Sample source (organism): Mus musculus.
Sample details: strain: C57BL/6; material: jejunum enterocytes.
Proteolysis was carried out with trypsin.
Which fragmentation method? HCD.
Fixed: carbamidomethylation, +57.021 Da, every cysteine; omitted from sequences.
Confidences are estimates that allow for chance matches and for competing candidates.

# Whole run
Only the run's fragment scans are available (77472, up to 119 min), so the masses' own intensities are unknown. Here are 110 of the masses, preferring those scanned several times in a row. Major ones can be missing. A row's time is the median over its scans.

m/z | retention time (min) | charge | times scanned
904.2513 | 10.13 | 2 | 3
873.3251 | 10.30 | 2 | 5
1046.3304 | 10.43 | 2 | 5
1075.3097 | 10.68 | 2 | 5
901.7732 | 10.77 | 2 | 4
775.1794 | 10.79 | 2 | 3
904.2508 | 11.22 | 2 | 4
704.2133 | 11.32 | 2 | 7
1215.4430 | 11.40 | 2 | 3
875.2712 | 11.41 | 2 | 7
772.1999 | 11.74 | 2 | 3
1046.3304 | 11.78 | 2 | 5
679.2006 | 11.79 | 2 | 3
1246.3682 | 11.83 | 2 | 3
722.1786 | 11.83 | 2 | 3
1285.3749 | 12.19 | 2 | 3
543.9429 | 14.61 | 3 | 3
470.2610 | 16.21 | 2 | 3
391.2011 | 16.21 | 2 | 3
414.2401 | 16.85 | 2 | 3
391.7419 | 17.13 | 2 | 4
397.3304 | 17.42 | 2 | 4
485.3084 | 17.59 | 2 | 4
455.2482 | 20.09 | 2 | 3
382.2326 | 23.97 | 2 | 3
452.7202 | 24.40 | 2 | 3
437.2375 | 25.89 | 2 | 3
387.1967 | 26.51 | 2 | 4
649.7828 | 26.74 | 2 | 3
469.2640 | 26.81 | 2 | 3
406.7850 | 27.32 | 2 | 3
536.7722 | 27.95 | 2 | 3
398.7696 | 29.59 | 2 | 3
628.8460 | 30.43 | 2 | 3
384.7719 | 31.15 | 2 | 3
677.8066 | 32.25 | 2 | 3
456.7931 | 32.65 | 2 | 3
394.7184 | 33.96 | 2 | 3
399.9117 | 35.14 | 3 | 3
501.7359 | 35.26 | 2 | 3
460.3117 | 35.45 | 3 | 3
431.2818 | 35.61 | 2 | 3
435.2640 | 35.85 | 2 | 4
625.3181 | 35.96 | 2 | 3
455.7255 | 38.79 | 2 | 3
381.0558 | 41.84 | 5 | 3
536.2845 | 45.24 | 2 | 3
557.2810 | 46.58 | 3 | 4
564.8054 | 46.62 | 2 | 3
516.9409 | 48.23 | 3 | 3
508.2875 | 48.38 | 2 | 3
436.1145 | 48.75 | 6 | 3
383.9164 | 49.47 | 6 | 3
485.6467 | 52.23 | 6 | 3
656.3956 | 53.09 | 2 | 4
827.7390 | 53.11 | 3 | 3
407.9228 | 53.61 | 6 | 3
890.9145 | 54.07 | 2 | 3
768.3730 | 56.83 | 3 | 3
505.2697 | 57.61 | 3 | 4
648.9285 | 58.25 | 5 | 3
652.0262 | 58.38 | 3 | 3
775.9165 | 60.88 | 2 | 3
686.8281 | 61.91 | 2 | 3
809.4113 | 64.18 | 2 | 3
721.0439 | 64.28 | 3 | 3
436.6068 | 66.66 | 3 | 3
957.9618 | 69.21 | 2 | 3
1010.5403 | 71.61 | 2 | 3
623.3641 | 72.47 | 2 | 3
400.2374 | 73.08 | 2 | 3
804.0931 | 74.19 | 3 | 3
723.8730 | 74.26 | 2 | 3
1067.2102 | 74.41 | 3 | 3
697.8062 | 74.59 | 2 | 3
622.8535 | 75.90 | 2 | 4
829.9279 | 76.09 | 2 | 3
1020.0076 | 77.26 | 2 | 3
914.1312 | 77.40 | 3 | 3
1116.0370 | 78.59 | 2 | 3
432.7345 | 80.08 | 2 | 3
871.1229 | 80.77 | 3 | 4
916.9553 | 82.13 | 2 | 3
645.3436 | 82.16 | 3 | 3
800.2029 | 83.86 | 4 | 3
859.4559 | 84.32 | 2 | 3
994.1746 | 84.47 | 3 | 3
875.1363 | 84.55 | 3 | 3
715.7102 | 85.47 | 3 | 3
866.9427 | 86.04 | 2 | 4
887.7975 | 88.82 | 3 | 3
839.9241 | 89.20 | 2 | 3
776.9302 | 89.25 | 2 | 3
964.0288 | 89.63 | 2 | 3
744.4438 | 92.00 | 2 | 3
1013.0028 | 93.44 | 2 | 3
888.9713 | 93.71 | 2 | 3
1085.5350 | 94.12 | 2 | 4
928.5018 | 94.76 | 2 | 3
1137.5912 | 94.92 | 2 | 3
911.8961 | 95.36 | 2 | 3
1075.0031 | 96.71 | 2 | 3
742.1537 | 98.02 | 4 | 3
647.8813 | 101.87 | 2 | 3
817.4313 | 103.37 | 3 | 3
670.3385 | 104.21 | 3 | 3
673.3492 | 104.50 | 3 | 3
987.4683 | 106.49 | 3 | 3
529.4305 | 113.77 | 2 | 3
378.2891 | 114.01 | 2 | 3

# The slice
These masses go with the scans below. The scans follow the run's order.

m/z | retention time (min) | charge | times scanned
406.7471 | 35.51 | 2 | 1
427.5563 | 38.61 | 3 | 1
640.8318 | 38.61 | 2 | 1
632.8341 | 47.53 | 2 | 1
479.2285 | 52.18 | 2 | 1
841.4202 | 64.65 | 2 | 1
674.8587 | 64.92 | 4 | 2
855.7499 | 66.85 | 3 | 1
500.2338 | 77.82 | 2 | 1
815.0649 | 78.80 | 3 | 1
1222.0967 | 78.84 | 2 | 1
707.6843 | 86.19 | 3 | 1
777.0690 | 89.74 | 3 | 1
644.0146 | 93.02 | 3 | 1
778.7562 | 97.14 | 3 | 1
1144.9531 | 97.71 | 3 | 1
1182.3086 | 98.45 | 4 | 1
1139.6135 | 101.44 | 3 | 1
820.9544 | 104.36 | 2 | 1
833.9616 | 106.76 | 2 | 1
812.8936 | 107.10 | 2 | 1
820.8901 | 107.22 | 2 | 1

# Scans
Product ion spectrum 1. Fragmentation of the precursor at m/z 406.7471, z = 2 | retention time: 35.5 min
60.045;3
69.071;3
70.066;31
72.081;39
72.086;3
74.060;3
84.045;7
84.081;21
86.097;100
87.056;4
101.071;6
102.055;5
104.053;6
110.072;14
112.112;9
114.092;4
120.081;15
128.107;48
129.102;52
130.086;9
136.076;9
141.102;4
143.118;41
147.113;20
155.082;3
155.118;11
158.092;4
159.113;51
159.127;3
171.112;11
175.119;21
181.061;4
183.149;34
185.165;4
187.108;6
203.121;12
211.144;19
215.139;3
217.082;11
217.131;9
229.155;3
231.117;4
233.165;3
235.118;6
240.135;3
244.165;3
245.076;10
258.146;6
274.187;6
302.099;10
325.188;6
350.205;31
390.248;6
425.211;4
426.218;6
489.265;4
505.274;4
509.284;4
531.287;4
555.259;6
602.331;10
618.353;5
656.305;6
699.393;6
Peak assignments:
147.11  y1
489.27  y4
350.21  y6++
211.14  b2
129.10  y1-H2O
130.09  y1-NH3
258.15  y2-H2O
183.15  a2
325.19  internal PLN
70.07  imm(P)
72.08  imm(V)
84.05  imm(E-H2O)
84.08  imm(K-NH3)
86.10  imm(L/I)
87.06  imm(N)
102.06  imm(E)
Candidate: IPLNVEK
Probability: 0.95
Other possibilities: none found

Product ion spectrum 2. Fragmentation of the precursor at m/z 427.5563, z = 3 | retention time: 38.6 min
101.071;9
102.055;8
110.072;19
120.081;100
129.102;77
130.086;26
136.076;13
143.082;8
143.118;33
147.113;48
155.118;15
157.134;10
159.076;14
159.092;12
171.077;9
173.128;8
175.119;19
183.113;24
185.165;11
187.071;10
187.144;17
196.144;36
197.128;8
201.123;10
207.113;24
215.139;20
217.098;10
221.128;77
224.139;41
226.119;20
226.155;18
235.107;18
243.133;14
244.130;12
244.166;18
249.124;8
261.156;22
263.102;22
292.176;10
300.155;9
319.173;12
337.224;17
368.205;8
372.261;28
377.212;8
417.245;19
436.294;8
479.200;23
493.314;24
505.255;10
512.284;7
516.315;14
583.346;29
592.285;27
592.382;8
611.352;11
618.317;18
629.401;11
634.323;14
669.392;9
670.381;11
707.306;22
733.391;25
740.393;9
Peak assignments:
147.11  y1
372.26  y3
634.32  y5
733.39  y6
249.12  b2
129.10  y1-H2O
130.09  y1-NH3
669.39  y6-CH4SO
221.13  a2
300.16  internal DAI
120.08  imm(F)
Candidate: TFDAIVM(+15.99)DPKK
Probability: 0.98
Other possibilities: none found

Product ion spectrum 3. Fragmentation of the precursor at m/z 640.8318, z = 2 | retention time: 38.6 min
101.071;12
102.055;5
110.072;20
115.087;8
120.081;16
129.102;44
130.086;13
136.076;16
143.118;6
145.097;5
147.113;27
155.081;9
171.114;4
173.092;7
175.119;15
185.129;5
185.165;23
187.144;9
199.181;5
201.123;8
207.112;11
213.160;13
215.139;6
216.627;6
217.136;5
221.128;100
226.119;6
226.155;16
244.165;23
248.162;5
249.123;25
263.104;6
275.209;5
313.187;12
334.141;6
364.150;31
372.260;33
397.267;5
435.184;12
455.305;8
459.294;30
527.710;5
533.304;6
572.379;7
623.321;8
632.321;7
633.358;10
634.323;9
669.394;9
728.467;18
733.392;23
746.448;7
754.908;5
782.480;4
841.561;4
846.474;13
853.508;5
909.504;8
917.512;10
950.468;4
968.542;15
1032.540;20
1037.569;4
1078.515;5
The same neutral mass as scan 2, at another charge and at about the same time. The peaks in common include scan 2's b2, y1, y3, y5 and y6.
Peak assignments:
147.11  y1
275.21  y2
372.26  y3
634.32  y5
733.39  y6
846.47  y7
917.51  y8
1032.54  y9
249.12  b2
364.15  b3
435.18  b4
129.10  y1-H2O
130.09  y1-NH3
669.39  y6-CH4SO
782.48  y7-CH4SO
853.51  y8-CH4SO
968.54  y9-CH4SO
221.13  a2
632.32  p-NH3++
185.13  internal AI
226.16  internal PK
263.10  internal FD
334.14  internal FDA
120.08  imm(F)
Candidate: TFDAIVM(+15.99)DPKK
Probability: 0.99
Other possibilities: none found
Probably co-isolated: LVTPHGESEQIGVIPSKK, 3+, precursor 640.36. Ions: b2 213.16, y4 459.29, y5 572.38, y7 728.47, b10 1078.52

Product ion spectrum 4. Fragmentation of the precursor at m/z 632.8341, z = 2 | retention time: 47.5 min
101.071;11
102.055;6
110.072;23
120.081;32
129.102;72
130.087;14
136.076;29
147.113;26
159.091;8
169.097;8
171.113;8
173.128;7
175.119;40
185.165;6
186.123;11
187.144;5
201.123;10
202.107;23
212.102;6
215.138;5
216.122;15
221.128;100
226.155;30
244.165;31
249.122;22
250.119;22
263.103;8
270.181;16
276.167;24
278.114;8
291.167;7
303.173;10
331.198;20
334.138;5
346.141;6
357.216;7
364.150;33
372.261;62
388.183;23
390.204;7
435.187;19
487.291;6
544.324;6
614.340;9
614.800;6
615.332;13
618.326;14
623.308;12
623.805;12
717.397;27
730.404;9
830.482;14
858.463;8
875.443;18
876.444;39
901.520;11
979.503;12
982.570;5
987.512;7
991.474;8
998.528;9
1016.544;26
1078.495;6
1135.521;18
Against scan 2, the neutral mass is about 15.99 Da lighter. Recurring here: that scan's b2, y1 and y3. Shifted by that mass: scan 2's y5 to 618.33, y6 to 717.40.
Peak assignments:
147.11  y1
372.26  y3
487.29  y4
618.33  y5
717.40  y6
830.48  y7
901.52  y8
1016.54  y9
249.12  b2
364.15  b3
435.19  b4
129.10  y1-H2O
130.09  y1-NH3
998.53  y9-H2O
346.14  b3-H2O
221.13  a2
334.14  internal FDA
120.08  imm(F)
Candidate: TFDAIVMDPKK
Probability: 0.99
Other possibilities: none found

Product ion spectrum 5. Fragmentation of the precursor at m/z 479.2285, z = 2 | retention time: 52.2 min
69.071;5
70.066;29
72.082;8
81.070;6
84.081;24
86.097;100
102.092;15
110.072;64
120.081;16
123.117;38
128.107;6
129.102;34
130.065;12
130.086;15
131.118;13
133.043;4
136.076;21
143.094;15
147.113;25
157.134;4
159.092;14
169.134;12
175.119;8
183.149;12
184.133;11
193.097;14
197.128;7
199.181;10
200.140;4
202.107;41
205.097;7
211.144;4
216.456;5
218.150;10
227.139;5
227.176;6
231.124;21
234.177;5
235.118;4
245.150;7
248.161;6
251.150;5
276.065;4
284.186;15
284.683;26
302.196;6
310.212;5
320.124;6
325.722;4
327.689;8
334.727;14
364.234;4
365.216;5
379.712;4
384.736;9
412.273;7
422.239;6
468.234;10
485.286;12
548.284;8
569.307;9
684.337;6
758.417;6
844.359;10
Peak assignments:
147.11  y1
218.15  y2
365.22  y3
422.24  y4
569.31  y5
684.34  y6
844.36  y7
129.10  y1-H2O
130.09  y1-NH3
200.14  y2-H2O
320.12  internal DFG
84.08  imm(K-NH3)
86.10  imm(L/I)
120.08  imm(F)
133.04  imm(C(cam))
Candidate: ICDFGFAK
Probability: 0.99
Other possibilities: none found

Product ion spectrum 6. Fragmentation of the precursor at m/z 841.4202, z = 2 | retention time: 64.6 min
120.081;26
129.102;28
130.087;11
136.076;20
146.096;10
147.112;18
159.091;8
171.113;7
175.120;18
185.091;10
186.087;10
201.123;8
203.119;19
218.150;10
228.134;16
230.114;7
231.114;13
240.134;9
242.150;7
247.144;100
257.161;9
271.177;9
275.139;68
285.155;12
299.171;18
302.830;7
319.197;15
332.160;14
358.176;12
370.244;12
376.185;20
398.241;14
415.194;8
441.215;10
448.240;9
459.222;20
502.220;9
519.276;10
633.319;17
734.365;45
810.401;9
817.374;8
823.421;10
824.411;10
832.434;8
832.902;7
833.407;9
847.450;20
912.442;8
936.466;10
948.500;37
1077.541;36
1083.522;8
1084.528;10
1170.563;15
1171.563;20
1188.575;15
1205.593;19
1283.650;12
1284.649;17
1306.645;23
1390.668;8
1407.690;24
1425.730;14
Peak assignments:
147.11  y1
218.15  y2
319.20  y3
448.24  y4
519.28  y5
633.32  y6
734.37  y7
847.45  y8
948.50  y9
1077.54  y10
1205.59  y11
1306.65  y12
1407.69  y13
275.14  b2
376.19  b3
129.10  y1-H2O
130.09  y1-NH3
201.12  y2-NH3
1188.58  y11-NH3
1390.67  y13-NH3
358.18  b3-H2O
459.22  b4-H2O
817.37  b7-H2O
247.14  a2
832.90  p-NH3++
186.09  internal NA
230.11  internal TQ
120.08  imm(F)
833.41  p-NH3++ isotope
Candidate: (+26.02)-TFTTQETITNAETAK
Probability: 0.55
Other possibilities: none found

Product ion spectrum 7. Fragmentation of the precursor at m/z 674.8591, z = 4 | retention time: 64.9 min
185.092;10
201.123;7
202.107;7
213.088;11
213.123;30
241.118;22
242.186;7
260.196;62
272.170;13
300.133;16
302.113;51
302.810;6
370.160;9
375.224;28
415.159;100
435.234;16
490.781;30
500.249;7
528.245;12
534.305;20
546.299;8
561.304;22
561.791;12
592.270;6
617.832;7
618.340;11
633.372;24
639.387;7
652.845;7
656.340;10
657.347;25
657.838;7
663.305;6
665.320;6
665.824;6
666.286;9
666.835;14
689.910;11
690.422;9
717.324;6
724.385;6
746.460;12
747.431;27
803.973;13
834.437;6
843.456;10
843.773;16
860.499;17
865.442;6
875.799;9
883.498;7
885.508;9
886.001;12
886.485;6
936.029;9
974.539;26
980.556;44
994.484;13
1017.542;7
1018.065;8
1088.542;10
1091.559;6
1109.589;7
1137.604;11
Peak assignments:
639.39  y11++
689.91  y12++
747.43  y13++
803.97  y14++
885.51  y15++
936.03  y16++
1017.54  y17++
724.39  y18+++
843.46  y21+++
875.80  y22+++
663.31  b6
886.00  y15++ isotope
Candidate: APDELHYTYLDTFGRPVIVAYKK
Probability: 0.90
Other possibilities: none found

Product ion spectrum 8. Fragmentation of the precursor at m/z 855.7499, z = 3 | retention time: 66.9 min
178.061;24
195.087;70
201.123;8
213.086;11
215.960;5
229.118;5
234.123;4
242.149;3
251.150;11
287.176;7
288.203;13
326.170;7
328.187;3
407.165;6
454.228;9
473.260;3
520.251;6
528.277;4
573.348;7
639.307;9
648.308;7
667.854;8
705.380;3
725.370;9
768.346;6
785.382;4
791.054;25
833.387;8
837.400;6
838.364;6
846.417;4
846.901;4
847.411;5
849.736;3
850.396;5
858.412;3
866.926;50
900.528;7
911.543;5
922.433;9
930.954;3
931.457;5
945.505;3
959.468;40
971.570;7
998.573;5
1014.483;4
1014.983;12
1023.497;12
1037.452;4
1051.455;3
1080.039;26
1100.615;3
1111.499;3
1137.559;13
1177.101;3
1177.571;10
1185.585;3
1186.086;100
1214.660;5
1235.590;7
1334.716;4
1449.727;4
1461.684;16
Peak assignments:
288.20  y2
573.35  y4
287.18  y4++
945.51  y8
473.26  y8++
1334.72  y11
667.85  y11++
1449.73  y12
725.37  y12++
866.93  y15++
930.95  y16++
959.47  y17++
1023.50  y18++
1080.04  y19++
1137.56  y20++
1186.09  y21++
791.05  y21+++
195.09  b2
407.17  b4
520.25  b5
648.31  b6
833.39  b8
858.41  y15-NH3++
922.43  y16-NH3++
1014.48  y18-H2O++
1014.98  y18-NH3++
1177.57  y21-NH3++
849.74  p-H2O+++
201.12  internal SI
213.09  internal PD
229.12  internal DL
242.15  internal LQ
326.17  internal PDL
454.23  internal PDLQ
639.31  internal PDLQGQ
931.46  y16++ isotope
Candidate: GHPDLQGQPADDIFESIGDRELR
Probability: 0.99
Other possibilities: none found

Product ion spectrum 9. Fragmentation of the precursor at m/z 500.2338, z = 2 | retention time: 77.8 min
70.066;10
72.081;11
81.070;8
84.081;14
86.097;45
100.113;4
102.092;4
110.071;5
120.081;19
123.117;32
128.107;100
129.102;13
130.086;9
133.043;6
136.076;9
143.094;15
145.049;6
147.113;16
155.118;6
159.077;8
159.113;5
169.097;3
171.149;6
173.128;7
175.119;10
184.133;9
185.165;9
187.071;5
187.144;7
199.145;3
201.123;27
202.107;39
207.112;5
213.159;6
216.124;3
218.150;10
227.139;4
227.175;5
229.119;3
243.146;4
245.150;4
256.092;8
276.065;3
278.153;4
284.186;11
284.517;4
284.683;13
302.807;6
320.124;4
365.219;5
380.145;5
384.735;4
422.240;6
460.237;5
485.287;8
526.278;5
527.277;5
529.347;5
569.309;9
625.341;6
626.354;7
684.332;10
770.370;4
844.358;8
Against scan 5, this peptide measures about 42.01 Da heavier. Recurring here: that scan's y1, y2, y3, y4, y5, y6 and y7.
Peak assignments:
147.11  y1
218.15  y2
365.22  y3
422.24  y4
569.31  y5
684.33  y6
844.36  y7
129.10  y1-H2O
130.09  y1-NH3
201.12  y2-NH3
128.11  a1
276.07  internal CD
320.12  internal DFG
84.08  imm(K-NH3)
86.10  imm(L/I)
120.08  imm(F)
133.04  imm(C(cam))
Candidate: (+42.01)-ICDFGFAK
Probability: 0.90
Other possibilities: none found

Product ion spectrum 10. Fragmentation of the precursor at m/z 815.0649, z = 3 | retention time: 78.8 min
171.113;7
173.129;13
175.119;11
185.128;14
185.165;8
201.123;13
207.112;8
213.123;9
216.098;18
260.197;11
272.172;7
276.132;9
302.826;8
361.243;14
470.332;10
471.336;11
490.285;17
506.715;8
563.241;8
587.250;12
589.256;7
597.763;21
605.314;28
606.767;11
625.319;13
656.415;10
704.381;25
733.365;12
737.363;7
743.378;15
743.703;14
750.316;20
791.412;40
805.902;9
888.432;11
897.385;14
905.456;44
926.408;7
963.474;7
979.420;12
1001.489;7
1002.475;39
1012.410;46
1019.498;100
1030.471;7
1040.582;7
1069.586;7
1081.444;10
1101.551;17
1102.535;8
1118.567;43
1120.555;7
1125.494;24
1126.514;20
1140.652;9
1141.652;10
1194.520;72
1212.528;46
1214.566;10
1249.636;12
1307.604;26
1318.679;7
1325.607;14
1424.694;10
Peak assignments:
260.20  y2
361.24  y3
490.29  y4
605.31  y5
704.38  y6
791.41  y7
905.46  y8
1019.50  y9
1118.57  y10
1318.68  y12
216.10  b2
587.25  b5
750.32  b6
897.39  b7
1012.41  b8
506.72  b8++
1125.49  b9
1212.53  b10
606.77  b10++
1325.61  b11
1424.69  b12
888.43  y8-NH3
1001.49  y9-H2O
1002.48  y9-NH3
1101.55  y10-NH3
1194.52  b10-H2O
597.76  b10-H2O++
1307.60  b11-H2O
173.13  internal LS-CO
201.12  internal LS
Candidate: SQYAHYFDLSLVNNSVDETLK
Probability: 0.99
Other possibilities: none found

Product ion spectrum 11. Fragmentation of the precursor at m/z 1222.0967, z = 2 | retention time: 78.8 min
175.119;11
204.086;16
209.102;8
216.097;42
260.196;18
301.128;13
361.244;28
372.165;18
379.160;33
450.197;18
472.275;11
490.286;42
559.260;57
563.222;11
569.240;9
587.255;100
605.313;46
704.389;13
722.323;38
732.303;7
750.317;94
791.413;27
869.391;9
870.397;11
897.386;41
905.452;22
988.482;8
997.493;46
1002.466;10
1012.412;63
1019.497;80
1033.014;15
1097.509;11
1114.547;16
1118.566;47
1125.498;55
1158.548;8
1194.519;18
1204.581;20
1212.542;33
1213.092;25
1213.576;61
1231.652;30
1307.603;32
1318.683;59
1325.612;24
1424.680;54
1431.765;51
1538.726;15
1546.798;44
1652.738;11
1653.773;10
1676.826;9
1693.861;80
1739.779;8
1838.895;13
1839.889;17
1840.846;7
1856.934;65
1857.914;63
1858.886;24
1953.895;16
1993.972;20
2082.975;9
The same neutral mass as scan 10, at another charge and at about the same time. The peaks in common include scan 10's y3, y4, y5, y7, y8, y9, y10 and y12.
Peak assignments:
260.20  y2
361.24  y3
490.29  y4
605.31  y5
791.41  y7
905.45  y8
1019.50  y9
1118.57  y10
1231.65  y11
1318.68  y12
1431.77  y13
1546.80  y14
1693.86  y15
1856.93  y16
1993.97  y17
997.49  y17++
1033.01  y18++
1114.55  y19++
216.10  b2
379.16  b3
450.20  b4
587.26  b5
750.32  b6
897.39  b7
1012.41  b8
1125.50  b9
1325.61  b11
1424.68  b12
1538.73  b13
870.40  b15++
1953.90  b17
472.28  y4-H2O
1002.47  y9-NH3
1676.83  y15-NH3
1839.89  y16-NH3
988.48  y17-H2O++
569.24  b5-H2O
732.30  b6-H2O
1194.52  b10-H2O
1307.60  b11-H2O
559.26  a5
722.32  a6
869.39  a7
1097.51  a9
1213.09  p-H2O++
1213.58  p-NH3++
209.10  internal AH
301.13  internal HY
372.17  internal YAH
563.22  internal HYFD
Candidate: SQYAHYFDLSLVNNSVDETLK
Probability: 0.99
Other possibilities: none found

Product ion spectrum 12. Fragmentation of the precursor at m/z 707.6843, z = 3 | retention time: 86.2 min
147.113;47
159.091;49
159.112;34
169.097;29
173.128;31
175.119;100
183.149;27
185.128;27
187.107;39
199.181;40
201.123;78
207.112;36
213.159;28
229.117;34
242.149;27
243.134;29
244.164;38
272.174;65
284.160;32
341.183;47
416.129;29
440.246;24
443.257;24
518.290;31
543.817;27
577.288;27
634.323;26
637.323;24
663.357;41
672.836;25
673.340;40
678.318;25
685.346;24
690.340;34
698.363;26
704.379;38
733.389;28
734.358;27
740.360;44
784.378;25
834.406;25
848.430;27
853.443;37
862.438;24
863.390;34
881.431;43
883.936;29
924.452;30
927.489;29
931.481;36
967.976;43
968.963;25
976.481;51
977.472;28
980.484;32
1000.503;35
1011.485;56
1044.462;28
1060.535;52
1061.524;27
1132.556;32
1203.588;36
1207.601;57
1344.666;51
Peak assignments:
175.12  y1
518.29  y4
704.38  y5
931.48  y7
1060.54  y8
1207.60  y9
1344.67  y10
672.84  y10++
924.45  y14++
967.98  y15++
1011.49  y16++
187.11  b2
169.10  b2-H2O
1044.46  b9-NH3
159.11  a2
159.09  imm(W)
673.34  y10++ isotope
Candidate: VSSFENLHFENLWETLR
Probability: 0.99
Other possibilities: none found

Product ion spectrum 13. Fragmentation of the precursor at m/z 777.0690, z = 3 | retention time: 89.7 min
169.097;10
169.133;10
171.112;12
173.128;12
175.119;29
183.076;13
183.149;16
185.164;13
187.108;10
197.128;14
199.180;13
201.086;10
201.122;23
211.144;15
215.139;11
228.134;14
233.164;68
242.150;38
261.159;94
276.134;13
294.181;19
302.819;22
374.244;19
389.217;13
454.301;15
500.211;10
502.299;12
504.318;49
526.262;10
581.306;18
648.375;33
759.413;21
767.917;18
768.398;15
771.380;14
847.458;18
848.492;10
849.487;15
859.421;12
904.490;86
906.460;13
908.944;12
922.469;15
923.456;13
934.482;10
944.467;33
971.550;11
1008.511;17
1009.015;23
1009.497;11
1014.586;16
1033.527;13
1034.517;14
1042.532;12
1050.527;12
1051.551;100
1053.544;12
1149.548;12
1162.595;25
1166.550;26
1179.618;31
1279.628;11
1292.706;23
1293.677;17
Peak assignments:
922.47  y7
526.26  y8++
1166.55  y9
1279.63  y10
859.42  y13++
908.94  y14++
944.47  y15++
1008.51  y16++
201.09  b2
183.08  b2-H2O
1033.53  b9-NH3
771.38  p-NH3+++
1009.02  y16++ isotope
Candidate: (+42.01)-SALKAVFQYIDENQDRYVK
Probability: 0.90
Other possibilities: none found

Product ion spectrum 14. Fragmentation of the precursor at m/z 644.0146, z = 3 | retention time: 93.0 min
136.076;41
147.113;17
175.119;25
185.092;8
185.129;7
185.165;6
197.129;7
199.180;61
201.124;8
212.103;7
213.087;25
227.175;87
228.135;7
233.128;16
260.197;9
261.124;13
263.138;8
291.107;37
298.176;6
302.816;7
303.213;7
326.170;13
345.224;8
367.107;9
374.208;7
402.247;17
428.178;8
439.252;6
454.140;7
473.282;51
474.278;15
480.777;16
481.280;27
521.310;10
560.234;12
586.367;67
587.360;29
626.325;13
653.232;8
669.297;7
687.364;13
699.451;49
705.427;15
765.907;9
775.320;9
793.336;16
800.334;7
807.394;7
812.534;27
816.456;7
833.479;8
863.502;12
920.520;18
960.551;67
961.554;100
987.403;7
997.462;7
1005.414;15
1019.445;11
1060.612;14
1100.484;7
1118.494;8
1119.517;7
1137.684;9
Peak assignments:
175.12  y1
402.25  y3
473.28  y4
586.37  y5
699.45  y6
812.53  y7
793.34  b7
1005.41  b9
1118.49  b10
212.10  b2-H2O
213.09  b2-NH3
428.18  b4-H2O
775.32  b7-H2O
987.40  b9-H2O
1100.48  b10-H2O
326.17  internal PDI
439.25  internal PDIL
560.23  internal PSYPD
136.08  imm(Y)
Candidate: QTSEPSYPDILLIAINR
Probability: 0.99
Other possibilities: none found

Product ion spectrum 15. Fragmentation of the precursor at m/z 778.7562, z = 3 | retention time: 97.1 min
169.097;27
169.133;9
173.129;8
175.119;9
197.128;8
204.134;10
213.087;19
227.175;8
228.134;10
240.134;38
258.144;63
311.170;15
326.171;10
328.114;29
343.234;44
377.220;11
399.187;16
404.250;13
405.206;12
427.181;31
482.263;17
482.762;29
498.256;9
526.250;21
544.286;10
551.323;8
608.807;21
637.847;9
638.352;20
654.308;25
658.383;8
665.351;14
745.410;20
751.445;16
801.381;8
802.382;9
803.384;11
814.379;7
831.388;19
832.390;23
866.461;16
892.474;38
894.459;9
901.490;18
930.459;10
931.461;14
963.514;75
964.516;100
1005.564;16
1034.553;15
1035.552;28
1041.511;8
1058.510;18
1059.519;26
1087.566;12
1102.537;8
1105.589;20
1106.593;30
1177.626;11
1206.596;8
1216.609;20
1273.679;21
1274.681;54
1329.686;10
Peak assignments:
343.23  y3
658.38  y6
745.41  y7
892.47  y8
1005.56  y9
901.49  b8
1087.57  b9
544.29  b9++
1216.61  b10
608.81  b10++
1329.69  b11
665.35  b11++
894.46  b15-H2O++
Candidate: YQGRPVSLWELLFSESVPVK
Probability: 0.90
Other possibilities: none found
Probably co-isolated: SGLFPDDVVQPAAAPDLSFSLGK, 3+, precursor 777.74. Ions: y2 204.13, b3 258.14, y4 404.25, y6 638.35, b8 831.39, y8 866.46, b9 930.46, y9 963.51, y10 1034.55, b10 1058.51, y11 1105.59, y13 1273.68

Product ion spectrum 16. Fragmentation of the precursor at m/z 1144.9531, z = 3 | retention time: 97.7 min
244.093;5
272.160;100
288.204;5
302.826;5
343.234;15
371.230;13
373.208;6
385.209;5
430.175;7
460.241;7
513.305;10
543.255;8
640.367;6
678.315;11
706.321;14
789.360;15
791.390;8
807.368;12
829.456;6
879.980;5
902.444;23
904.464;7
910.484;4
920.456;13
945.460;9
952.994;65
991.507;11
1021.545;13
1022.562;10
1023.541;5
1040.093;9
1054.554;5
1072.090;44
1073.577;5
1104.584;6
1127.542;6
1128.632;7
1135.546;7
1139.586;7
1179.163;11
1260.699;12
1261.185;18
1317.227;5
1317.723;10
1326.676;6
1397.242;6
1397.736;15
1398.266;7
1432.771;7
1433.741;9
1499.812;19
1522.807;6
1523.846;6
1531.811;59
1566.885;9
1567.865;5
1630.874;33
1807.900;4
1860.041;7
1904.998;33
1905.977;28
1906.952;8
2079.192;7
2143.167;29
Peak assignments:
373.21  y3
460.24  y4
678.32  y6
791.39  y7
991.51  y9
1104.58  y10
1630.87  y15
879.98  y16++
2143.17  y20
1072.09  y20++
1128.63  y21++
1179.16  y22++
1260.70  y23++
1317.23  y24++
1397.24  y25++
1432.77  y26++
1531.81  y28++
272.16  b3
371.23  b4
640.37  b7
1566.89  y15-CH4SO
1040.09  y20-CH4SO++
1499.81  y28-CH4SO++
1522.81  y28-H2O++
343.23  a4
385.21  internal PSVT
430.18  internal PTAC
513.31  internal PSVTK
706.32  internal PTACLY
1317.72  y24++ isotope
1397.74  y25++ isotope
Candidate: TGLVPTACLYTIPSVTKPSTQLLSLLAM(+15.99)SPEK
Probability: 0.99
Other possibilities: none found

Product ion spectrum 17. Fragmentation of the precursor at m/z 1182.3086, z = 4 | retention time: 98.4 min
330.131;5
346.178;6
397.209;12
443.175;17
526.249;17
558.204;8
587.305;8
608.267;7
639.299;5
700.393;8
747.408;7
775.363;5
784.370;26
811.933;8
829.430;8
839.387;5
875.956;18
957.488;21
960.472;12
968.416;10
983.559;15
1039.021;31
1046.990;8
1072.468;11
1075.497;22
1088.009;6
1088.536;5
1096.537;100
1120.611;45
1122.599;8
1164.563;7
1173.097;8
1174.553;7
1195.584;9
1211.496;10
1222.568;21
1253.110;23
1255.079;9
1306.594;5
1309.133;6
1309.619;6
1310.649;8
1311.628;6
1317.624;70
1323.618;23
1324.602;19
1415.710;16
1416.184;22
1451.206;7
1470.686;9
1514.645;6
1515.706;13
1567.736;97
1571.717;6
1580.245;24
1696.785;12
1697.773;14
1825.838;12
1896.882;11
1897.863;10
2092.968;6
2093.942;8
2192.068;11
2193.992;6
Peak assignments:
587.31  y5
700.39  y6
829.43  y7
960.47  y8
1075.50  y9
1222.57  y10
1323.62  y11
1470.69  y12
1567.74  y13
784.37  y13++
1696.79  y14
1825.84  y15
1896.88  y16
2092.97  y18
1046.99  y18++
983.56  b9
1120.61  b10
747.41  b13++
811.93  b14++
875.96  b15++
957.49  b16++
1039.02  b17++
2192.07  b18
1096.54  b18++
1195.58  b20++
1253.11  b21++
1317.62  b22++
1451.21  b25++
1515.71  b26++
1580.25  b27++
1306.59  y11-NH3
775.36  y13-H2O++
1088.01  b18-NH3++
1309.13  b22-NH3++
1571.72  b27-NH3++
330.13  internal EEA
346.18  internal PFT
397.21  internal EPVA
443.18  internal PTDE
526.25  internal PVAEE
639.30  internal PTDEPV
Candidate: RITVEEALAHPYLEQYYDPTDEPVAEEPFTFDMELDDLPK
Probability: 0.99
Other possibilities: none found

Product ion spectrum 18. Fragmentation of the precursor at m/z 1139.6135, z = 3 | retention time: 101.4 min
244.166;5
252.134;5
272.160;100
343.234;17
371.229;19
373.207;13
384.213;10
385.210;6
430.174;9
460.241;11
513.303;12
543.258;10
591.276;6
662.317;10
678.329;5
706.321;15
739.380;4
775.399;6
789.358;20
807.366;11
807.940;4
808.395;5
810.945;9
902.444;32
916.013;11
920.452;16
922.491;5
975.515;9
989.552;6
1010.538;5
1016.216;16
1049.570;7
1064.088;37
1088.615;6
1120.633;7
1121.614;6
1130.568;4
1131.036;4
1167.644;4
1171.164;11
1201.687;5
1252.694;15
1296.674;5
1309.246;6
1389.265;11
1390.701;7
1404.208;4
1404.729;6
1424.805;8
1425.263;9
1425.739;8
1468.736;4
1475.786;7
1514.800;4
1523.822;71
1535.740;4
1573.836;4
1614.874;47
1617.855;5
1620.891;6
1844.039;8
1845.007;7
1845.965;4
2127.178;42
Relative to scan 16, this peptide measures about 16.02 Da lighter. The peaks in common include that scan's b3, b4, y3 and y4. Moved by the same mass, divided by the ion's charge: that scan's y15 to 1614.87, y20 to 2127.18, y20++ to 1064.09, y21++ to 1120.63, y22++ to 1171.16.
Peak assignments:
373.21  y3
460.24  y4
591.28  y5
662.32  y6
775.40  y7
975.52  y9
1088.62  y10
1201.69  y11
1614.87  y15
807.94  y15++
1844.04  y17
2127.18  y20
1064.09  y20++
1120.63  y21++
1171.16  y22++
1252.69  y23++
1309.25  y24++
1389.27  y25++
1523.82  y28++
272.16  b3
371.23  b4
1573.84  b15
1514.80  y28-H2O++
1620.89  y30-H2O++
244.17  a3
343.23  a4
385.21  internal PSVT
430.17  internal PTAC
513.30  internal PSVTK
543.26  internal PTACL
706.32  internal PTACLY
Candidate: TGLVPTACLYTIPSVTKPSTQLLSLLAMSPEK
Probability: 0.99
Other possibilities: none found

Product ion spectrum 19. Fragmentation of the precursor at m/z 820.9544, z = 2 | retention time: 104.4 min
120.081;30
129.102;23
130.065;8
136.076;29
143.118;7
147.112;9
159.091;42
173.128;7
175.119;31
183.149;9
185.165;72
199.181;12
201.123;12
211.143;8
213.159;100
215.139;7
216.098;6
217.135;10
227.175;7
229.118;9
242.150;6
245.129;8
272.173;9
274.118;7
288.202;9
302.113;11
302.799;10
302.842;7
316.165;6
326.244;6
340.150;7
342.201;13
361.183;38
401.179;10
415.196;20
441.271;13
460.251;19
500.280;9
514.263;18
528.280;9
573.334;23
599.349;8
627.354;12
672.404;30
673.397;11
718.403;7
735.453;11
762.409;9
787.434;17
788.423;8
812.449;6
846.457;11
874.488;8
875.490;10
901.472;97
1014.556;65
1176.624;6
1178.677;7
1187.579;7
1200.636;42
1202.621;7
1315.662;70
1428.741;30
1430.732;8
Peak assignments:
175.12  y1
361.18  y3
460.25  y4
573.33  y5
672.40  y6
787.43  y7
901.47  y8
1014.56  y9
1200.64  y10
1315.66  y11
1428.74  y12
213.16  b2
326.24  b3
441.27  b4
627.35  b5
762.41  y13-H2O++
185.17  a2
199.18  internal LI-CO
201.12  internal ID-CO
227.18  internal LI
229.12  internal ID
274.12  internal DW-CO
302.11  internal DW
342.20  internal LID
415.20  internal IDW
528.28  internal LIDW
159.09  imm(W)
Candidate: VLIDWINDVLVGER
Probability: 0.99
Other possibilities: none found

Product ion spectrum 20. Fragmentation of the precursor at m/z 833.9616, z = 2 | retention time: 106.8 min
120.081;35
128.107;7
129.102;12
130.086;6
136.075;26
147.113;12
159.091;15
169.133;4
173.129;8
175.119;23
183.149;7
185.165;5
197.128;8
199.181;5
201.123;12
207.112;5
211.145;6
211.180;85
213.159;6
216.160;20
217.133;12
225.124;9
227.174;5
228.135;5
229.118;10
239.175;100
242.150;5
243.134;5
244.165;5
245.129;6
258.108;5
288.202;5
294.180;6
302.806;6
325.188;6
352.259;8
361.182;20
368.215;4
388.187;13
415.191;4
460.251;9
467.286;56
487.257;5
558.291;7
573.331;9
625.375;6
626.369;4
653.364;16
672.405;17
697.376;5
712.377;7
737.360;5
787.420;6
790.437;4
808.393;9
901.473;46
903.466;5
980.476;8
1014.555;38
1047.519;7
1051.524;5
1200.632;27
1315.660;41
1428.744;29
Compared with scan 19, the neutral mass is about 26.01 Da heavier. Shared peaks include scan 19's y4, y5, y6, y8, y9, y10, y11 and y12. Moved by the same mass: that scan's b2 to 239.18, b3 to 352.26, b4 to 467.29, b5 to 653.36.
Peak assignments:
175.12  y1
361.18  y3
460.25  y4
573.33  y5
672.41  y6
901.47  y8
1014.56  y9
1200.63  y10
1315.66  y11
1428.74  y12
239.18  b2
352.26  b3
467.29  b4
653.36  b5
211.18  a2
185.17  internal VL-CO
199.18  internal LI-CO
201.12  internal ID-CO
213.16  internal VL
227.17  internal LI
228.14  internal IN
229.12  internal ID
159.09  imm(W)
Candidate: (+26.02)-VLIDWINDVLVGER
Probability: 0.85
Other possibilities: none found

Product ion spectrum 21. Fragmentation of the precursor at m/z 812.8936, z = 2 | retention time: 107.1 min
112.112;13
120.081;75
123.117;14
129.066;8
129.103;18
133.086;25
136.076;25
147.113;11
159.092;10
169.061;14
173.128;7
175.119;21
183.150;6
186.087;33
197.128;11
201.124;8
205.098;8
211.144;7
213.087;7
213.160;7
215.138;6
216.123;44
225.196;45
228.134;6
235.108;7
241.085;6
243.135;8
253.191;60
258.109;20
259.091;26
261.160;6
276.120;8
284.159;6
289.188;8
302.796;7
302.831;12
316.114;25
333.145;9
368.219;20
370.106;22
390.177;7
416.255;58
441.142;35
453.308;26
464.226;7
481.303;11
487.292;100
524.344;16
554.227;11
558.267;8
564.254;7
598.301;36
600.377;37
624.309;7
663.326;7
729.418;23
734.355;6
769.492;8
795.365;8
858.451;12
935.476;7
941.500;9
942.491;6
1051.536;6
Peak assignments:
276.12  y2
253.19  b2
416.26  b3
487.29  b4
600.38  b5
729.42  b6
258.11  y2-H2O
259.09  y2-NH3
316.11  y3-NH3
941.50  b8-H2O
112.11  a1
225.20  a2
186.09  internal GQ
205.10  internal GF
215.14  internal IE-CO
235.11  internal YA
243.14  internal IE
390.18  internal GFGQ
120.08  imm(F)
136.08  imm(Y)
Candidate: (+26.02)-LLYAIEETEGFGQE
Probability: 0.90
Other possibilities: none found

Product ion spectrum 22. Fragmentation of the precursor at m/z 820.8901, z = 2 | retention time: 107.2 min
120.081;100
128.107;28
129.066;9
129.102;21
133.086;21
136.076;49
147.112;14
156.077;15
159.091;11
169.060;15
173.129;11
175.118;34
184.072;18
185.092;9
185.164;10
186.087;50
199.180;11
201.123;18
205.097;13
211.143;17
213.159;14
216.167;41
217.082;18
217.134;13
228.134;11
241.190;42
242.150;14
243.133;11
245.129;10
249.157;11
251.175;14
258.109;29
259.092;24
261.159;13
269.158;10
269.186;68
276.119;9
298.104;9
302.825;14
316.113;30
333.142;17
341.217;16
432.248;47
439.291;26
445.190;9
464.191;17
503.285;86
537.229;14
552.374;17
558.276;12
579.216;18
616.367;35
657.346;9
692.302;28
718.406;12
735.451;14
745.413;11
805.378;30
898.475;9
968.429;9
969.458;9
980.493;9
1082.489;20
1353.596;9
Relative to scan 21, this peptide measures about 15.99 Da heavier. Shared peaks include that scan's y2. Shifted by that mass: scan 21's b2 to 269.19, b3 to 432.25, b4 to 503.29, b5 to 616.37, b6 to 745.41.
Peak assignments:
276.12  y2
333.14  y3
537.23  y5
269.19  b2
432.25  b3
503.29  b4
616.37  b5
745.41  b6
258.11  y2-H2O
259.09  y2-NH3
316.11  y3-NH3
251.18  b2-H2O
128.11  a1
241.19  a2
186.09  internal GQ
205.10  internal GF
243.13  internal IE
120.08  imm(F)
136.08  imm(Y)
Candidate: (+42.01)-LLYAIEETEGFGQE
Probability: 0.90
Other possibilities: none found

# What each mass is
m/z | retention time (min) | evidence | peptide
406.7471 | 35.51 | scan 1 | IPLNVEK
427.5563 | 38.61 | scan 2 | TFDAIVM(+15.99)DPKK
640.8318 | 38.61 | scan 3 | TFDAIVM(+15.99)DPKK
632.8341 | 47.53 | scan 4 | TFDAIVMDPKK
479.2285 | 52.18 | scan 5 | ICDFGFAK
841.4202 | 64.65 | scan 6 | (+26.02)-TFTTQETITNAETAK (uncertain)
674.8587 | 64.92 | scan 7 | APDELHYTYLDTFGRPVIVAYKK
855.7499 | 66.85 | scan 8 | GHPDLQGQPADDIFESIGDRELR
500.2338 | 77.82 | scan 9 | (+42.01)-ICDFGFAK
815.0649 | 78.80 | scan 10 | SQYAHYFDLSLVNNSVDETLK
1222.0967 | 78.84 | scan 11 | SQYAHYFDLSLVNNSVDETLK
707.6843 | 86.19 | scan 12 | VSSFENLHFENLWETLR
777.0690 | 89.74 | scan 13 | (+42.01)-SALKAVFQYIDENQDRYVK
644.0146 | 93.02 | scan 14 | QTSEPSYPDILLIAINR
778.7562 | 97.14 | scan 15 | YQGRPVSLWELLFSESVPVK
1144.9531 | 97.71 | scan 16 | TGLVPTACLYTIPSVTKPSTQLLSLLAM(+15.99)SPEK
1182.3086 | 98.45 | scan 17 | RITVEEALAHPYLEQYYDPTDEPVAEEPFTFDMELDDLPK
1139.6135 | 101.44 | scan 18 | TGLVPTACLYTIPSVTKPSTQLLSLLAMSPEK
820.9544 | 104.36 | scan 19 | VLIDWINDVLVGER
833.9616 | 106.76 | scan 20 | (+26.02)-VLIDWINDVLVGER
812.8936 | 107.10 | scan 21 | (+26.02)-LLYAIEETEGFGQE
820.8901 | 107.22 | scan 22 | (+42.01)-LLYAIEETEGFGQE